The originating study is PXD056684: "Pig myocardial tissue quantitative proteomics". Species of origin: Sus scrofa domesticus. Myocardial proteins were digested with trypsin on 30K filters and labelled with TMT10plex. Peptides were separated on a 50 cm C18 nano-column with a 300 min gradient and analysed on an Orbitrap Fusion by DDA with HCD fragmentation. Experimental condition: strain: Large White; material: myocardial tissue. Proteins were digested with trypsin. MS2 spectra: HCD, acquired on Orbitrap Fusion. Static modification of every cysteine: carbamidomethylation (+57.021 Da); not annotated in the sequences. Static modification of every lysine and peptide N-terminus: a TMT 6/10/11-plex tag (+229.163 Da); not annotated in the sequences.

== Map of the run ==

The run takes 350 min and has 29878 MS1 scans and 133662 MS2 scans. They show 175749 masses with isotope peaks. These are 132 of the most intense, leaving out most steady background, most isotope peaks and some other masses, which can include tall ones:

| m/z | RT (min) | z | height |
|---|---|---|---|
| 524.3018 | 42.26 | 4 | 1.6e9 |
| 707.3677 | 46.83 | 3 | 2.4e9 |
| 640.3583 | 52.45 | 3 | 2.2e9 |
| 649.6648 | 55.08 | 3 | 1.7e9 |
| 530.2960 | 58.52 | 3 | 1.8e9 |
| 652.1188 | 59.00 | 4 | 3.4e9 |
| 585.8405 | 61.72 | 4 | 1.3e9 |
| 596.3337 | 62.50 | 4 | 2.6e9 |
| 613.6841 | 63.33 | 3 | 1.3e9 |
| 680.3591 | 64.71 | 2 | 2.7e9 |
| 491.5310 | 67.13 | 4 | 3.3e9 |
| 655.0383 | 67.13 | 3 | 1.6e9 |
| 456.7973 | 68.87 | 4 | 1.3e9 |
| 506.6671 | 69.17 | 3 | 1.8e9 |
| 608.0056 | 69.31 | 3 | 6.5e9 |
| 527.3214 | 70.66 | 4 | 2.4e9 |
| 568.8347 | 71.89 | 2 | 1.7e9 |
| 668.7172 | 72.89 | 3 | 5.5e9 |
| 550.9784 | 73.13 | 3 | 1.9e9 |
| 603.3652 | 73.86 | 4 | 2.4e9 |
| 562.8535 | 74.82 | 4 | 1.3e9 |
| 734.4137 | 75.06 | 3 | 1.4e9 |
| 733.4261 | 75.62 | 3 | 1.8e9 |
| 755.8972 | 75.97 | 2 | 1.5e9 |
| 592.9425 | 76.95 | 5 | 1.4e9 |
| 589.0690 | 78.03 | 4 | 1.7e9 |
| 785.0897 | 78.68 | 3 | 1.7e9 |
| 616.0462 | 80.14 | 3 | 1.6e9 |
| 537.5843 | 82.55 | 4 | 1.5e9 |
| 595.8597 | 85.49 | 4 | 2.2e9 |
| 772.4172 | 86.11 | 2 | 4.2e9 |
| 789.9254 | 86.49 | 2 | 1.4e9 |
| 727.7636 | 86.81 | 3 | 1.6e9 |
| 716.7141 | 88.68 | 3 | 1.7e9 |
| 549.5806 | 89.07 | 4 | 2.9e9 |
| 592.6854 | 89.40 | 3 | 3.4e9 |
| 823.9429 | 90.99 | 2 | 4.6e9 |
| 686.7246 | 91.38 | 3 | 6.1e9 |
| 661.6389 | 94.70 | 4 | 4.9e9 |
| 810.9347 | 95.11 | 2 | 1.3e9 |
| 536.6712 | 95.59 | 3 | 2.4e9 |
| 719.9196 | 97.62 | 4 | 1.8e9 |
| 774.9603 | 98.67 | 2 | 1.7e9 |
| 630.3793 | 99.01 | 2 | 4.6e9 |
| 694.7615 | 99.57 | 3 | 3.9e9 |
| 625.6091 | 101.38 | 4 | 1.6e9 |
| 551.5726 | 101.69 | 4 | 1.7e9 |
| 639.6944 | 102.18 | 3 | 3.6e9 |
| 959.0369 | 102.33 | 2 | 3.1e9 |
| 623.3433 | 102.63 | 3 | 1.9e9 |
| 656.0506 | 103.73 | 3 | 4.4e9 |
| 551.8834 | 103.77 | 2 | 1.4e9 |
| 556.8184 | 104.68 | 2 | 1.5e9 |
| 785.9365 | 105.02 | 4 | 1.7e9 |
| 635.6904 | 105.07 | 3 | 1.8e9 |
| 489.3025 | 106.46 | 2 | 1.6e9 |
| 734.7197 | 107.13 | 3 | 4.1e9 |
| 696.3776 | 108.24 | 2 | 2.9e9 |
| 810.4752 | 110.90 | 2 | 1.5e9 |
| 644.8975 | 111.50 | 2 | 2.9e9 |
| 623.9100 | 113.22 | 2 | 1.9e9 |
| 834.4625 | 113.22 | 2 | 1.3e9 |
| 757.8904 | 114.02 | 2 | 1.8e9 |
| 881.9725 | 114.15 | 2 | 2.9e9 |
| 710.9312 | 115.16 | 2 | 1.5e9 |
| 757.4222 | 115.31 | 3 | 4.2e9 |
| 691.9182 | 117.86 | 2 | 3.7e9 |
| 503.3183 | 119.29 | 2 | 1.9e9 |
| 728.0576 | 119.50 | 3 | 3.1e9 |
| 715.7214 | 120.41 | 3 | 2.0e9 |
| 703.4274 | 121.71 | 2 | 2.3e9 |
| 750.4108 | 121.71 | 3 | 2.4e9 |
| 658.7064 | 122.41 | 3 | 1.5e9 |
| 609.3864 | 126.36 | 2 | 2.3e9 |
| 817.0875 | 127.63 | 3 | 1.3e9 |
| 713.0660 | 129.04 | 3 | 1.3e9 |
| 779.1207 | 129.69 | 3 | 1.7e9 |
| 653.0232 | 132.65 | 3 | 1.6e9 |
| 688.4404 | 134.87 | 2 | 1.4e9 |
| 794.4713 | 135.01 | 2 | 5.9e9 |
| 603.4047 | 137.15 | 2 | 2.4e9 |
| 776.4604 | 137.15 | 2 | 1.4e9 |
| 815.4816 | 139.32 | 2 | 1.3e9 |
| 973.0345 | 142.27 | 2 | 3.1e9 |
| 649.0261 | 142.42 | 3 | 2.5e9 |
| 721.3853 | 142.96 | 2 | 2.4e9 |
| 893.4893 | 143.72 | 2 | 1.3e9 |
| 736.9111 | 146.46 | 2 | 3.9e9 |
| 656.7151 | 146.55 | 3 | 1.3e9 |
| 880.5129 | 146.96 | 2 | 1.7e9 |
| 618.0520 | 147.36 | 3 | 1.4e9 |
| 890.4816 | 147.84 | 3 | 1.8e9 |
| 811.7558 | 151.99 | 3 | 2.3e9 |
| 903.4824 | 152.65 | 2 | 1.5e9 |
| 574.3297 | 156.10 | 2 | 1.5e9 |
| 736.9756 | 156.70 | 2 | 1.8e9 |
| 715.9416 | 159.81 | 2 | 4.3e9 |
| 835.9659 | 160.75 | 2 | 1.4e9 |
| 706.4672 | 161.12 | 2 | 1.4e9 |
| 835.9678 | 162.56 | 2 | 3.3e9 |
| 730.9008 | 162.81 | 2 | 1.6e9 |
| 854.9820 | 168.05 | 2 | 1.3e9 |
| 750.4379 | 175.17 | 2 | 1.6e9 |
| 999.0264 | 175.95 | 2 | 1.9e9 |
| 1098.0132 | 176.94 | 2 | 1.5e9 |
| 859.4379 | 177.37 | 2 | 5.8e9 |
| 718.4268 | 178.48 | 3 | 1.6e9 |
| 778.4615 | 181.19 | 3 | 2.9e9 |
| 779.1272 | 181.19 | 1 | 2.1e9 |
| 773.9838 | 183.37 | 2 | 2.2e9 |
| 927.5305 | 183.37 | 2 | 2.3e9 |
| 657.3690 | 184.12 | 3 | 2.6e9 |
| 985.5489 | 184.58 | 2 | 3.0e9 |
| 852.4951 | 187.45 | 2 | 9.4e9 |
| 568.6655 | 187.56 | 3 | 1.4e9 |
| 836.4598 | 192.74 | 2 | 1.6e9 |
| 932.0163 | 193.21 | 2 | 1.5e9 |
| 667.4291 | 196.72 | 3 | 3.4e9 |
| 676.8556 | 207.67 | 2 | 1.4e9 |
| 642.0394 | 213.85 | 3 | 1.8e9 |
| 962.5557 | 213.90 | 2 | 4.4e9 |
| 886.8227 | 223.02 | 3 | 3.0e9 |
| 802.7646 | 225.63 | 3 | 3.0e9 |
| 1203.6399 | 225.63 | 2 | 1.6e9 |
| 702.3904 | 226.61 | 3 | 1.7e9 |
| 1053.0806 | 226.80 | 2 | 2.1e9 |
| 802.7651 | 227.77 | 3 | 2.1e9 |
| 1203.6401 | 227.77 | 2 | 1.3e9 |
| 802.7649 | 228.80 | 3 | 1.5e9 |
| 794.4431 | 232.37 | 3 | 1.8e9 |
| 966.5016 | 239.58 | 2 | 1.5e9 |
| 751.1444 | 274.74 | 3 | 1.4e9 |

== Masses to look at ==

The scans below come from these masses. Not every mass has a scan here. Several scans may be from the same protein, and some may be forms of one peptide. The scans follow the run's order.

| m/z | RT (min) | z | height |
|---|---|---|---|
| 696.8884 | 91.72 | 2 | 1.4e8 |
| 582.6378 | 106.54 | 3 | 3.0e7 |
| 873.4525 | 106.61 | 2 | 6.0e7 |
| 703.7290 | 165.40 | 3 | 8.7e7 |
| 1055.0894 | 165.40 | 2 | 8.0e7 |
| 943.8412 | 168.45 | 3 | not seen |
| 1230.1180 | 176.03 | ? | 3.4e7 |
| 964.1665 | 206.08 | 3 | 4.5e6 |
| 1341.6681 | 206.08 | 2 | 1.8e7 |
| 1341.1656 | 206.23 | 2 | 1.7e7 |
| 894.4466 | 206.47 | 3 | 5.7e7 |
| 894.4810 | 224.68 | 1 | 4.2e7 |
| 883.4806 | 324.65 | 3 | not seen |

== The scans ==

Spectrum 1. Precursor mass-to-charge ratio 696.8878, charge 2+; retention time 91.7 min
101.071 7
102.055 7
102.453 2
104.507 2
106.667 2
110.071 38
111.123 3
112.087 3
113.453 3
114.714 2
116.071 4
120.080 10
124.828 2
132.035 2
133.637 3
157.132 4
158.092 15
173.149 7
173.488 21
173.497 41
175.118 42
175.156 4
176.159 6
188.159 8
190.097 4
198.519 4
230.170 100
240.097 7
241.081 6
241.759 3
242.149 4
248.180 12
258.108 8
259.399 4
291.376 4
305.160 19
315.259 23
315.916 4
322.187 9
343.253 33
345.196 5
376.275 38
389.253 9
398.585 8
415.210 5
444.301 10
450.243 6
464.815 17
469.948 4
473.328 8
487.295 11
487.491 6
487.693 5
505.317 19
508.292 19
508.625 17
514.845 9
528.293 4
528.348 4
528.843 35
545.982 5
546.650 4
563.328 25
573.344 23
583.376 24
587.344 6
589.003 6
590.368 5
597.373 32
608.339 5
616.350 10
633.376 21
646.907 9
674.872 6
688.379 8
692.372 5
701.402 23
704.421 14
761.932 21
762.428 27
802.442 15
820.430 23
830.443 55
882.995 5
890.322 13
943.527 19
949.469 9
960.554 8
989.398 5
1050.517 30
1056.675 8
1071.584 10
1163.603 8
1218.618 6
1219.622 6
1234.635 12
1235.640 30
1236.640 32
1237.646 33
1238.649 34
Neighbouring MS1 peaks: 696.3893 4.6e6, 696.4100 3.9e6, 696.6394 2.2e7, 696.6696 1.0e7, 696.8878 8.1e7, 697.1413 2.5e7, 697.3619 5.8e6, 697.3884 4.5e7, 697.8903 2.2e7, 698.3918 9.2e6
Call: LTEQELQFR - confident, 99%
Source protein: MICOS complex subunit MIC60 (A0A8D1CJT5)
Matched peaks:
y1: 175.118
y2: 322.187
y3: 450.243
y4: 563.328
y5: 692.372
y6: 820.430
y7: 949.469
y8: 1050.517
b1: 343.253
b2: 444.301
b3: 573.344
b4: 701.402
b5: 830.443
b6: 943.527
b7: 1071.584
y1-NH3: 158.092
y2-NH3: 305.160
a1: 315.259
p-NH3++: 688.379
imm. Q: 101.071
imm. E: 102.055
imm. R-NH3: 112.087
imm. F: 120.080
cleaved tag: 230.170

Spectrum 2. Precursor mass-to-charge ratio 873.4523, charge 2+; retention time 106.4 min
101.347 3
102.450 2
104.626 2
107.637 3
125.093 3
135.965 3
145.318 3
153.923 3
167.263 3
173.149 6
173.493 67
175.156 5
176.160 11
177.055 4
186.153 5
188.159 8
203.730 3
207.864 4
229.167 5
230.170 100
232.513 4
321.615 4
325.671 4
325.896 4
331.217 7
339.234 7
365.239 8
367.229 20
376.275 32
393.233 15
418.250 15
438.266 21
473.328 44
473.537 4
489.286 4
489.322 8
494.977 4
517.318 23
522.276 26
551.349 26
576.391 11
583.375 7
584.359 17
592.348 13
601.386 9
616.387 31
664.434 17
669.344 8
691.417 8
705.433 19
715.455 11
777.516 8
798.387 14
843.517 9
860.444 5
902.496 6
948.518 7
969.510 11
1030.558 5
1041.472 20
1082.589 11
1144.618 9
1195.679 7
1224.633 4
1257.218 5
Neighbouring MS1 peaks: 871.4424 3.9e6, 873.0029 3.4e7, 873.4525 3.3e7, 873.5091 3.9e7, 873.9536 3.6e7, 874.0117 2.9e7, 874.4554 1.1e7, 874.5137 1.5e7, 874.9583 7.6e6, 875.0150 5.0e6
Call: YEFEQDLSEK - confident, 99%
Source protein: MICOS complex subunit MIC60 (A0A8D1CJT5)
Matched peaks:
y1: 376.275
y3: 592.348
y4: 705.433
y6: 948.518
y8: 1224.633
b1: 393.233
b2: 522.276
b3: 669.344
b4: 798.387
b6: 1041.472
a1: 365.239
cleaved tag: 230.170
Further peaks fit a co-eluting peptide: TSVVVQWDQPK (2+, m/z 873.00): b2 418.250, y2 473.328, b3 517.318, y3 601.386, b4 616.387, b5 715.455, b6 843.517, y5 902.496, y6 1030.558, b8 1144.618

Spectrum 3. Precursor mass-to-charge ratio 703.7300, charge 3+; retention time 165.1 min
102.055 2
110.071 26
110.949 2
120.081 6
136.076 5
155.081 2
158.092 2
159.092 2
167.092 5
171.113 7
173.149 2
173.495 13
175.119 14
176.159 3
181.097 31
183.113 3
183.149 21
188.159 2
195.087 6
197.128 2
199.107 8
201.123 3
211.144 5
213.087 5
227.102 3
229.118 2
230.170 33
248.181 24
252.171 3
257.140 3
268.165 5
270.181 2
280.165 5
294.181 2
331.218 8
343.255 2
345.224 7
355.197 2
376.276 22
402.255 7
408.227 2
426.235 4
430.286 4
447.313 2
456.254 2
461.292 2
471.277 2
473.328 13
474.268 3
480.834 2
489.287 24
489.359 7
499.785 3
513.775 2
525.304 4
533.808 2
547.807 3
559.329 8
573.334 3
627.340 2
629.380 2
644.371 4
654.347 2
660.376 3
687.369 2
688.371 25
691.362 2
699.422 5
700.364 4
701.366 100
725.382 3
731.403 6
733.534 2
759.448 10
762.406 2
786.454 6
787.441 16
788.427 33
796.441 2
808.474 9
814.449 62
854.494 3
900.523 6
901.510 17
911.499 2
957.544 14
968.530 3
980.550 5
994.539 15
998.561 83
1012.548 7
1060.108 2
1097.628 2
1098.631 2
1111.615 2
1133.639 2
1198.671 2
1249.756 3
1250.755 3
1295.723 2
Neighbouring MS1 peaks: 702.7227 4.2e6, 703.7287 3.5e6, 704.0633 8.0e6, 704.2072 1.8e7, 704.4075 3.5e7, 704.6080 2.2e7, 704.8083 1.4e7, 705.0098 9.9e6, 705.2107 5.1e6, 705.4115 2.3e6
Call: TASPDLPTVPLGSAVEAVR - confident, 99%
Source protein: MICOS complex subunit MIC60 (A0A8D1CJT5)
Matched peaks:
y1: 175.119
y3: 345.224
y4: 474.268
y5: 573.334
y6: 644.371
y7: 731.403
y8: 788.427
y9: 901.510
y10: 998.561
y10++: 499.785
y11: 1097.628
y12: 1198.671
y13: 1295.723
b1: 331.218
b2: 402.255
b3: 489.287
b5: 701.366
b6: 814.449
b7: 911.499
b8: 1012.548
b9: 1111.615
y1-NH3: 158.092
y4-H2O: 456.254
y6-NH3: 627.340
y10-H2O: 980.550
b3-H2O: 471.277
b6-H2O: 796.441
b8-H2O: 994.539
a3: 461.292
a6: 786.454
int(LG): 171.113
int(PT-H2O): 181.097
int(TV-H2O): 183.113
int(LP-CO): 183.149
int(VP): 197.128
int(PT): 199.107
int(TV): 201.123
int(LP): 211.144
int(PD): 213.087
int(DL): 229.118
int(PLG): 268.165
int(PLGS): 355.197
int(PLGSA): 426.235
int(PLGSAV): 525.304
imm. E: 102.055
cleaved tag: 230.170
y11 isotope: 1098.631

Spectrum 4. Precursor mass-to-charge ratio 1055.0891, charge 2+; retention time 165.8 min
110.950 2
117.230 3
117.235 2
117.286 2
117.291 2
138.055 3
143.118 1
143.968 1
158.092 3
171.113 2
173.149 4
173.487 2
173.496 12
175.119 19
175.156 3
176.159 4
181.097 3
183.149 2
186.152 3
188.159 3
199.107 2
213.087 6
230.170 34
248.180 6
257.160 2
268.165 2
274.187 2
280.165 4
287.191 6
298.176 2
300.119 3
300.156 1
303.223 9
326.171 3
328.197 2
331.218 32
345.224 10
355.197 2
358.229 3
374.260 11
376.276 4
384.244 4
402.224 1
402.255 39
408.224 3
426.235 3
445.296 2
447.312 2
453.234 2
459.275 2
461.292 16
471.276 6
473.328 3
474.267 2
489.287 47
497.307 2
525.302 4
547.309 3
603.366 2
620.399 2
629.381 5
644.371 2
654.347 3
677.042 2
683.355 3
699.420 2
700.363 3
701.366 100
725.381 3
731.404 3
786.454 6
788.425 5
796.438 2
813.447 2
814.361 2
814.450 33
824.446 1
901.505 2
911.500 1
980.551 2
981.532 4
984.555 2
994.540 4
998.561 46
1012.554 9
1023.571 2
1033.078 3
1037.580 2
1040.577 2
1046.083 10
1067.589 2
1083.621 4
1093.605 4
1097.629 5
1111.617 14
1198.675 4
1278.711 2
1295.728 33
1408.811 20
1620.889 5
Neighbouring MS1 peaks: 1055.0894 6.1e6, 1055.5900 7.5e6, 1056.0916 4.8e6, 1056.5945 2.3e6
Same neutral mass as scan 3, at another charge. Recurring here: that scan's y6, y7, y8, y9, y10, y11, y12 and y13.
Call: TASPDLPTVPLGSAVEAVR - confident, 99%
Source protein: MICOS complex subunit MIC60 (A0A8D1CJT5)
Matched peaks:
y1: 175.119
y2: 274.187
y3: 345.224
y4: 474.267
y6: 644.371
y7: 731.404
y8: 788.425
y9: 901.505
y10: 998.561
y11: 1097.629
y12: 1198.675
y13: 1295.728
y14: 1408.811
y16: 1620.889
b1: 331.218
b2: 402.255
b3: 489.287
b5: 701.366
b6: 814.450
b7: 911.500
b8: 1012.554
b9: 1111.617
y1-NH3: 158.092
y2-NH3: 257.160
y3-NH3: 328.197
y10-H2O: 980.551
y10-NH3: 981.532
y13-NH3: 1278.711
b2-H2O: 384.244
b3-H2O: 471.276
b5-H2O: 683.355
b6-H2O: 796.438
b8-H2O: 994.540
b9-H2O: 1093.605
a1: 303.223
a2: 374.260
a3: 461.292
a6: 786.454
a8: 984.555
a9: 1083.621
p-H2O++: 1046.083
int(LG-CO): 143.118
int(LG): 171.113
int(PT-H2O): 181.097
int(PT): 199.107
int(PD): 213.087
int(PLG): 268.165
int(PTV-H2O): 280.165
int(PTV): 298.176
int(SPD): 300.119
int(AVE): 300.156
int(PDL): 326.171
int(PLGS): 355.197
int(PLGSA): 426.235
int(PLGSAV): 525.302
cleaved tag: 230.170

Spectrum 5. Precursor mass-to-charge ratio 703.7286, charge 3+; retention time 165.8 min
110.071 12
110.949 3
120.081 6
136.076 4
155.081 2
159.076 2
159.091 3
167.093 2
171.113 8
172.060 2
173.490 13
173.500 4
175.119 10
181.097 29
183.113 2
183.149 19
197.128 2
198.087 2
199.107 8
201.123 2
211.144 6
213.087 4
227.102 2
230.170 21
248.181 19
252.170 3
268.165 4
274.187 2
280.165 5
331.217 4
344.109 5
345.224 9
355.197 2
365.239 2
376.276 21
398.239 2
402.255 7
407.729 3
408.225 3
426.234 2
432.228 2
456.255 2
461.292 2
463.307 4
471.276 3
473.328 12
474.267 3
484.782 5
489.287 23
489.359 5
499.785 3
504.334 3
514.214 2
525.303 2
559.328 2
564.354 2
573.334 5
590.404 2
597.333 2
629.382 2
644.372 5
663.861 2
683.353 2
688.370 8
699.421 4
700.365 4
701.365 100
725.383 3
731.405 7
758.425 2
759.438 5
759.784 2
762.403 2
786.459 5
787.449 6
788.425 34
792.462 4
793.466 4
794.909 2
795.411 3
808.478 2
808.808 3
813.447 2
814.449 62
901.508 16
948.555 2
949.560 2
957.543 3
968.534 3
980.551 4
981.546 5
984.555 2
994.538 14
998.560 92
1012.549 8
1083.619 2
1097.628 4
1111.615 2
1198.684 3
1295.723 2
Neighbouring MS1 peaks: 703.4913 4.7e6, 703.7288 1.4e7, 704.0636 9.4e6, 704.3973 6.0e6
Same neutral mass as scan 4, in a different charge state and at about the same time. Shared peaks include scan 4's y6, y7, y8, y9, y10, y11, y12 and y13.
Call: TASPDLPTVPLGSAVEAVR - confident, 99%
Source protein: MICOS complex subunit MIC60 (A0A8D1CJT5)
Matched peaks:
y1: 175.119
y2: 274.187
y3: 345.224
y4: 474.267
y5: 573.334
y6: 644.372
y7: 731.405
y8: 788.425
y9: 901.508
y10: 998.560
y10++: 499.785
y11: 1097.628
y12: 1198.684
y13: 1295.723
b1: 331.217
b2: 402.255
b3: 489.287
b5: 701.365
b6: 814.449
b8: 1012.549
b9: 1111.615
y4-H2O: 456.255
y10-H2O: 980.551
b3-H2O: 471.276
b5-H2O: 683.353
b8-H2O: 994.538
a3: 461.292
a6: 786.459
a8: 984.555
a9: 1083.619
int(AS): 159.076
int(LG): 171.113
int(PT-H2O): 181.097
int(TV-H2O): 183.113
int(LP-CO): 183.149
int(VP): 197.128
int(PT): 199.107
int(TV): 201.123
int(LP): 211.144
int(PD): 213.087
int(PLG): 268.165
int(PLGS): 355.197
int(PLGSA): 426.234
int(PLGSAV): 525.303
cleaved tag: 230.170
y10-H2O isotope: 981.546

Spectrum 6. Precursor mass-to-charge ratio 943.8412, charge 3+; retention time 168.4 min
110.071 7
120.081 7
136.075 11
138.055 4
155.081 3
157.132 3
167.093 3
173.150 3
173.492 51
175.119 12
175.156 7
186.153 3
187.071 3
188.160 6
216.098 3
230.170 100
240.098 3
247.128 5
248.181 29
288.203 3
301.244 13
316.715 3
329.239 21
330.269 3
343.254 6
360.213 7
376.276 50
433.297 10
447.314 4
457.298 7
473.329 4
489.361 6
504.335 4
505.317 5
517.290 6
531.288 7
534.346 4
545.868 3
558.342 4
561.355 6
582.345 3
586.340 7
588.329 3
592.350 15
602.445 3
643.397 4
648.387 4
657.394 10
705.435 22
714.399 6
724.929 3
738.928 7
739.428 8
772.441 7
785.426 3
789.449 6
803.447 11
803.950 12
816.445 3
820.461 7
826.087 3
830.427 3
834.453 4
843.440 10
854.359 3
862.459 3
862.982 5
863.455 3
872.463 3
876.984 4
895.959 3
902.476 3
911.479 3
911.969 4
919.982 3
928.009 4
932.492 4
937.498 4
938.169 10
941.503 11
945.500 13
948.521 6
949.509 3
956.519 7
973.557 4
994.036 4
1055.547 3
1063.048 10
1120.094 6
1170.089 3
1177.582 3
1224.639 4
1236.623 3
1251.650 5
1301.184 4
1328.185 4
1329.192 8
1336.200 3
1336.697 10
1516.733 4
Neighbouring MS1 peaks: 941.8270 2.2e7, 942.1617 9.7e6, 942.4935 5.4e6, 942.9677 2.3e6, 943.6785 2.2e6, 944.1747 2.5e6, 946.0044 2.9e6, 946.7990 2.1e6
Compared with scan 2, the neutral mass is about 1083.61 Da heavier. Recurring here: that scan's y1, y3, y4, y6 and y8.
Call: VQEQELKYEFEQDLSEK - confident, 99%
Source protein: MICOS complex subunit MIC60 (A0A8D1CJT5)
Matched peaks:
y1: 376.276
y2: 505.317
y3: 592.350
y4: 705.435
y5: 820.461
y6: 948.521
y8: 1224.639
y10: 1516.733
y11++: 937.498
y12++: 994.036
b1: 329.239
b2: 457.298
b3: 586.340
b4: 714.399
b5: 843.440
b6: 956.519
b7++: 657.394
b8++: 738.928
b9++: 803.447
b10++: 876.984
b11++: 941.503
b13++: 1063.048
b7-H2O++: 648.387
b11-H2O++: 932.492
a1: 301.244
a3: 558.342
p-NH3+++: 938.169
imm. F: 120.081
imm. Y: 136.075
cleaved tag: 230.170
b8++ isotope: 739.428
b9++ isotope: 803.950

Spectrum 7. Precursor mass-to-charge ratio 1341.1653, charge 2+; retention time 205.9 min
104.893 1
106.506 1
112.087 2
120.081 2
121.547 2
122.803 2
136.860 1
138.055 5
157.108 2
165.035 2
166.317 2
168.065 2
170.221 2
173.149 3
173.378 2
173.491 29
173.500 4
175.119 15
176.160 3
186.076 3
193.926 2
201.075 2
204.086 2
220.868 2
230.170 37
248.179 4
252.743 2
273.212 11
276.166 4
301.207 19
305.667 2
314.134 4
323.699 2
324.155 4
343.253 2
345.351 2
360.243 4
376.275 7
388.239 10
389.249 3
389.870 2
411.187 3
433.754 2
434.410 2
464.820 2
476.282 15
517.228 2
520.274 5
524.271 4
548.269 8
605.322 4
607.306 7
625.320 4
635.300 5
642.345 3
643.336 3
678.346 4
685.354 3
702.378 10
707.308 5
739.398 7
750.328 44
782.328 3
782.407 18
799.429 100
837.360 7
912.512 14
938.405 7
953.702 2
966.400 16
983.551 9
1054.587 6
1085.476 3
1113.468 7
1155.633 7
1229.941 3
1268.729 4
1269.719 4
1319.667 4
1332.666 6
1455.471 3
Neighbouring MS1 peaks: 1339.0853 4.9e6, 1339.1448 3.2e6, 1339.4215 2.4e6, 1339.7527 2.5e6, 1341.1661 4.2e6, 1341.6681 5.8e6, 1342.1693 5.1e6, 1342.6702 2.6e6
Call: ASCSDSEFTQALTAALPPESLTR - confident, 99%
Source protein: MICOS complex subunit MIC60 (A0A8D1CJT5)
Matched peaks:
y1: 175.119
y2: 276.166
y3: 389.249
y4: 476.282
y5: 605.322
y6: 702.378
y7: 799.429
y8: 912.512
y9: 983.551
y10: 1054.587
y11: 1155.633
y12: 1268.729
b1: 301.207
b2: 388.239
b3: 548.269
b4: 635.300
b5: 750.328
b6: 837.360
b7: 966.400
b8: 1113.468
y1-H2O: 157.108
y6-NH3: 685.354
y7-NH3: 782.407
a1: 273.212
a2: 360.243
a3: 520.274
a4: 607.306
a7: 938.405
a8: 1085.476
int(PES): 314.134
int(PPE): 324.155
int(PPES): 411.187
int(PPESL): 524.271
int(PPESLT): 625.320
imm. R-NH3: 112.087
imm. F: 120.081
cleaved tag: 230.170

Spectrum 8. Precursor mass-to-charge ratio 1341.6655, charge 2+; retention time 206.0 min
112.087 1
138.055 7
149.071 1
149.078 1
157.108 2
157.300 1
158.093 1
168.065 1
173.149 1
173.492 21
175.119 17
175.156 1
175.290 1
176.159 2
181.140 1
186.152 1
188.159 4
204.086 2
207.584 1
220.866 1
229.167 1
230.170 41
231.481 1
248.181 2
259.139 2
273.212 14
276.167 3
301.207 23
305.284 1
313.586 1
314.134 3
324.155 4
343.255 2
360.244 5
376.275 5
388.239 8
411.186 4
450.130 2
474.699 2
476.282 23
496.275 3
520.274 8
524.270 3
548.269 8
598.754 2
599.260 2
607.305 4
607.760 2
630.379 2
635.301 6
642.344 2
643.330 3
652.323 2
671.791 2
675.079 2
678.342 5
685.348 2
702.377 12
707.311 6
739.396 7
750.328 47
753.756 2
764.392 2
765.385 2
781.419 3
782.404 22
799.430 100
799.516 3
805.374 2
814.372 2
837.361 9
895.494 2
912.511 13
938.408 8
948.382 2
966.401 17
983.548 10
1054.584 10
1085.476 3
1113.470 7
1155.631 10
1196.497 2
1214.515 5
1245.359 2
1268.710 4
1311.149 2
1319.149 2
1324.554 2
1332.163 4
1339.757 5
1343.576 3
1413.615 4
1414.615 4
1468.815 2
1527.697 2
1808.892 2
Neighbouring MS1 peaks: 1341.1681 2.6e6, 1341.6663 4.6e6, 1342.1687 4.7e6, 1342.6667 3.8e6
Call: ASCSDSEFTQALTAALPPESLTR via the M+1 peak - probable, 90%
Source protein: MICOS complex subunit MIC60 (A0A8D1CJT5)
Matched peaks:
y1: 175.119
y2: 276.167
y4: 476.282
y6: 702.377
y7: 799.430
y8: 912.511
y9: 983.548
y10: 1054.584
y11: 1155.631
y12: 1268.710
y13: 1339.757
b1: 301.207
b2: 388.239
b3: 548.269
b4: 635.301
b5: 750.328
b6: 837.361
b7: 966.401
b8: 1113.470
b9: 1214.515
b11: 1413.615
y1-H2O: 157.108
y1-NH3: 158.093
y2-NH3: 259.139
y6-NH3: 685.348
y7-H2O: 781.419
y7-NH3: 782.404
y8-NH3: 895.494
b9-H2O: 1196.497
b10-H2O: 1324.554
a1: 273.212
a2: 360.244
a3: 520.274
a4: 607.305
a7: 938.408
a8: 1085.476
p-H2O++: 1332.163
int(PES): 314.134
int(PPE): 324.155
int(PPES): 411.186
int(SCSD): 450.130
int(PPESL): 524.270
imm. R-NH3: 112.087
cleaved tag: 230.170
b11 isotope: 1414.615

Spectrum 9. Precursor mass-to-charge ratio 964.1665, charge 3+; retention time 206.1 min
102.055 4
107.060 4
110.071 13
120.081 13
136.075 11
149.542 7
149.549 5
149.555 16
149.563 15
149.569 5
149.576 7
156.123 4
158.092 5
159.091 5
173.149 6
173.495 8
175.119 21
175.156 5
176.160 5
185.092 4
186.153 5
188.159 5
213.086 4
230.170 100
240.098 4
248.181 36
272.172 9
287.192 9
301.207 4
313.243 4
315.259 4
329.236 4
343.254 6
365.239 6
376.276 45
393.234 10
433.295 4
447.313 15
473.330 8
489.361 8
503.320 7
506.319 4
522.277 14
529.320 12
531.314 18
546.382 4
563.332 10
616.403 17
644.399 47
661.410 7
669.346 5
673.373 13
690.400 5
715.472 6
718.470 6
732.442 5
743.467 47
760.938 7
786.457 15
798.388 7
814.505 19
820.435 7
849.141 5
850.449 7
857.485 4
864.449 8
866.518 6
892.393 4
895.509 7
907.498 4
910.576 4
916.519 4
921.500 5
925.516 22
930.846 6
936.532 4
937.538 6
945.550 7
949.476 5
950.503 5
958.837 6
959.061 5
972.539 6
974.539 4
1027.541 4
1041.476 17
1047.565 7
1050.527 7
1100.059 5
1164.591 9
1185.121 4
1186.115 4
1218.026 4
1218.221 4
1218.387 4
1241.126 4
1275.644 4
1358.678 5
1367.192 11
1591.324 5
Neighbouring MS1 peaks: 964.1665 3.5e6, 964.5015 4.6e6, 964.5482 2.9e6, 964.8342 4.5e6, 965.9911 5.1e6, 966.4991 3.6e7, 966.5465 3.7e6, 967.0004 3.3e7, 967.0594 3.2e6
Relative to scan 2, this peptide measures about 1144.59 Da heavier. The peaks in common include that scan's b1, b2, b3, b4 and b6.
Call: YEFEQDLSEKLTEQELQFR - confident, 99%
Source protein: MICOS complex subunit MIC60 (A0A8D1CJT5)
Matched peaks:
y1: 175.119
y4: 563.332
y6: 820.435
y7: 949.476
y8: 1050.527
y10++: 760.938
y13++: 925.516
y17++: 1185.121
b1: 393.234
b2: 522.277
b3: 669.346
b4: 798.388
b6: 1041.476
b10++: 864.449
b14++: 1100.059
b15++: 1164.591
y1-NH3: 158.092
y13-H2O++: 916.519
y18-NH3++: 1241.126
a1: 365.239
imm. E: 102.055
imm. F: 120.081
imm. Y: 136.075
cleaved tag: 230.170

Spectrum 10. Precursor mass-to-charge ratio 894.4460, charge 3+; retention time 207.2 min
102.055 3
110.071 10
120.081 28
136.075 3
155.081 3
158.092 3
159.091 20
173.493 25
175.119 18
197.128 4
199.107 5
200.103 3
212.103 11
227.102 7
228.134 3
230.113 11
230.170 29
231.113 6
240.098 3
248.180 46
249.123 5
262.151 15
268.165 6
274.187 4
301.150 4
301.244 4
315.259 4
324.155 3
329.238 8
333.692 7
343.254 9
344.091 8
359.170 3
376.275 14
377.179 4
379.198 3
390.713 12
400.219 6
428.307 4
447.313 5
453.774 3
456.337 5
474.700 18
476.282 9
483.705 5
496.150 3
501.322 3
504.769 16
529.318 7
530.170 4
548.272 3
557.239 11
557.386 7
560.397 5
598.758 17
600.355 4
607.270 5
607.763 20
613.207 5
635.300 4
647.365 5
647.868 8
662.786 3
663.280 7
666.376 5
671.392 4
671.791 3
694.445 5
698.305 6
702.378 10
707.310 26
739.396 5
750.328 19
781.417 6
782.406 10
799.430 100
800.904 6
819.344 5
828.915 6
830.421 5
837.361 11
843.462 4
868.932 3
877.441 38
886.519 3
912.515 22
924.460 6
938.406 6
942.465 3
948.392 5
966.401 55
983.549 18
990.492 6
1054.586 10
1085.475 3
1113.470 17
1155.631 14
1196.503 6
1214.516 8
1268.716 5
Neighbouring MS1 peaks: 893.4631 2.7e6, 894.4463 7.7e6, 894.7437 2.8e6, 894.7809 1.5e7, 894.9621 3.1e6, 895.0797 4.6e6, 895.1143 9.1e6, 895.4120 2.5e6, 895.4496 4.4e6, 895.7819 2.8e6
Same neutral mass as scan 7, at another charge. Shared peaks include that scan's y4, y6, y7, y8, y9, y10, y11 and y12.
Call: ASCSDSEFTQALTAALPPESLTR - confident, 99%
Source protein: MICOS complex subunit MIC60 (A0A8D1CJT5)
Matched peaks:
y1: 175.119
y4: 476.282
y6: 702.378
y7: 799.430
y7++: 400.219
y8: 912.515
y9: 983.549
y10: 1054.586
y11: 1155.631
y12: 1268.716
b3: 548.272
b4: 635.300
b5: 750.328
b6: 837.361
b7: 966.401
b8: 1113.470
b9: 1214.516
y1-NH3: 158.092
y7-H2O: 781.417
y7-NH3: 782.406
b6-H2O: 819.344
b7-H2O: 948.392
b9-H2O: 1196.503
a7: 938.406
a8: 1085.475
int(TQA): 301.150
int(PPE): 324.155
int(FTQ-H2O): 359.170
int(FTQ): 377.179
imm. E: 102.055
imm. F: 120.081
cleaved tag: 230.170

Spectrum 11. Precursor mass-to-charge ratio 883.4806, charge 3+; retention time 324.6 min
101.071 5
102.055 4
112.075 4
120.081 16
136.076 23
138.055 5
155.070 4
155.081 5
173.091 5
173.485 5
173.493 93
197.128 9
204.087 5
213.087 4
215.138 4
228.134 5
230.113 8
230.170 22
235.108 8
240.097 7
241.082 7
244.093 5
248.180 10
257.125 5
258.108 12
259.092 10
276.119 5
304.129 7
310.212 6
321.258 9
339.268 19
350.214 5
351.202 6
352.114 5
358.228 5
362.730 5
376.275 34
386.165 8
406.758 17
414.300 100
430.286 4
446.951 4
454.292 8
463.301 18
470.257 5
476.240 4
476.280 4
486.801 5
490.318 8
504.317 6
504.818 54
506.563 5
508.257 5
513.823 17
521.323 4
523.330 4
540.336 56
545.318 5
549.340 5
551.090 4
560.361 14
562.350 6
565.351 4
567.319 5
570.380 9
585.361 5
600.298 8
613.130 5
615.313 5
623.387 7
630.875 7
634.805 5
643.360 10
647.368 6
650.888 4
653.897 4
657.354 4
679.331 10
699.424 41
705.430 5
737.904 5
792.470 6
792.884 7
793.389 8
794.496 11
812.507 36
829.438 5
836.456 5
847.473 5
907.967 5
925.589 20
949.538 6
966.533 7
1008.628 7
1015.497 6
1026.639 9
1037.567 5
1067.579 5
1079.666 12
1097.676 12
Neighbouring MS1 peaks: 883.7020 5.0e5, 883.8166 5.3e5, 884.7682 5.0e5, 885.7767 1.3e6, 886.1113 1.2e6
Call: QIVEILTAYASAVGIGTTQVQQE - probable, 90%
Source protein: MICOS complex subunit MIC60 (A0A8D1CJT5)
Matched peaks:
y2: 276.119
b1: 358.228
b3: 570.380
b4: 699.424
b5: 812.507
b6: 925.589
b7: 1026.639
b8: 1097.676
y2-H2O: 258.108
y2-NH3: 259.092
y3-H2O: 386.165
b5-H2O: 794.496
b7-H2O: 1008.628
b8-H2O: 1079.666
int(AVG): 228.134
int(ASA): 230.113
imm. Q: 101.071
imm. E: 102.055
imm. Y: 136.076
cleaved tag: 230.170

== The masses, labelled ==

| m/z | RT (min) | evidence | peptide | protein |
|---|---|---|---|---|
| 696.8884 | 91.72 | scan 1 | LTEQELQFR | MICOS complex subunit MIC60 (A0A8D1CJT5) |
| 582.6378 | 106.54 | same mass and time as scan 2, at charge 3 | YEFEQDLSEK | MICOS complex subunit MIC60 (A0A8D1CJT5) |
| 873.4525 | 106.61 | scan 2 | YEFEQDLSEK | MICOS complex subunit MIC60 (A0A8D1CJT5) |
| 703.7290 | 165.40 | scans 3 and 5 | TASPDLPTVPLGSAVEAVR | MICOS complex subunit MIC60 (A0A8D1CJT5) |
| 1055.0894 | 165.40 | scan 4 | TASPDLPTVPLGSAVEAVR | MICOS complex subunit MIC60 (A0A8D1CJT5) |
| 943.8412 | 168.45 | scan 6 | VQEQELKYEFEQDLSEK | MICOS complex subunit MIC60 (A0A8D1CJT5) |
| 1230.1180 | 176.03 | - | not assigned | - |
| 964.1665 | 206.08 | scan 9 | YEFEQDLSEKLTEQELQFR | MICOS complex subunit MIC60 (A0A8D1CJT5) |
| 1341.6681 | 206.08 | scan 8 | ASCSDSEFTQALTAALPPESLTR via the M+1 peak | MICOS complex subunit MIC60 (A0A8D1CJT5) |
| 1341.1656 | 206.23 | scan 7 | ASCSDSEFTQALTAALPPESLTR | MICOS complex subunit MIC60 (A0A8D1CJT5) |
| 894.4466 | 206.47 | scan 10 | ASCSDSEFTQALTAALPPESLTR | MICOS complex subunit MIC60 (A0A8D1CJT5) |
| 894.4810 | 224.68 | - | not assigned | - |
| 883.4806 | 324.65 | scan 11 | QIVEILTAYASAVGIGTTQVQQE | MICOS complex subunit MIC60 (A0A8D1CJT5) |

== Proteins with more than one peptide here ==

- Scans 1, 2, 3, 4, 5, 6, 7, 8, 9, 10 and 11: 7 peptides of MICOS complex subunit MIC60 (A0A8D1CJT5). These scans cover residues 483-508, 565-606 and 719-741 of its 741 residues.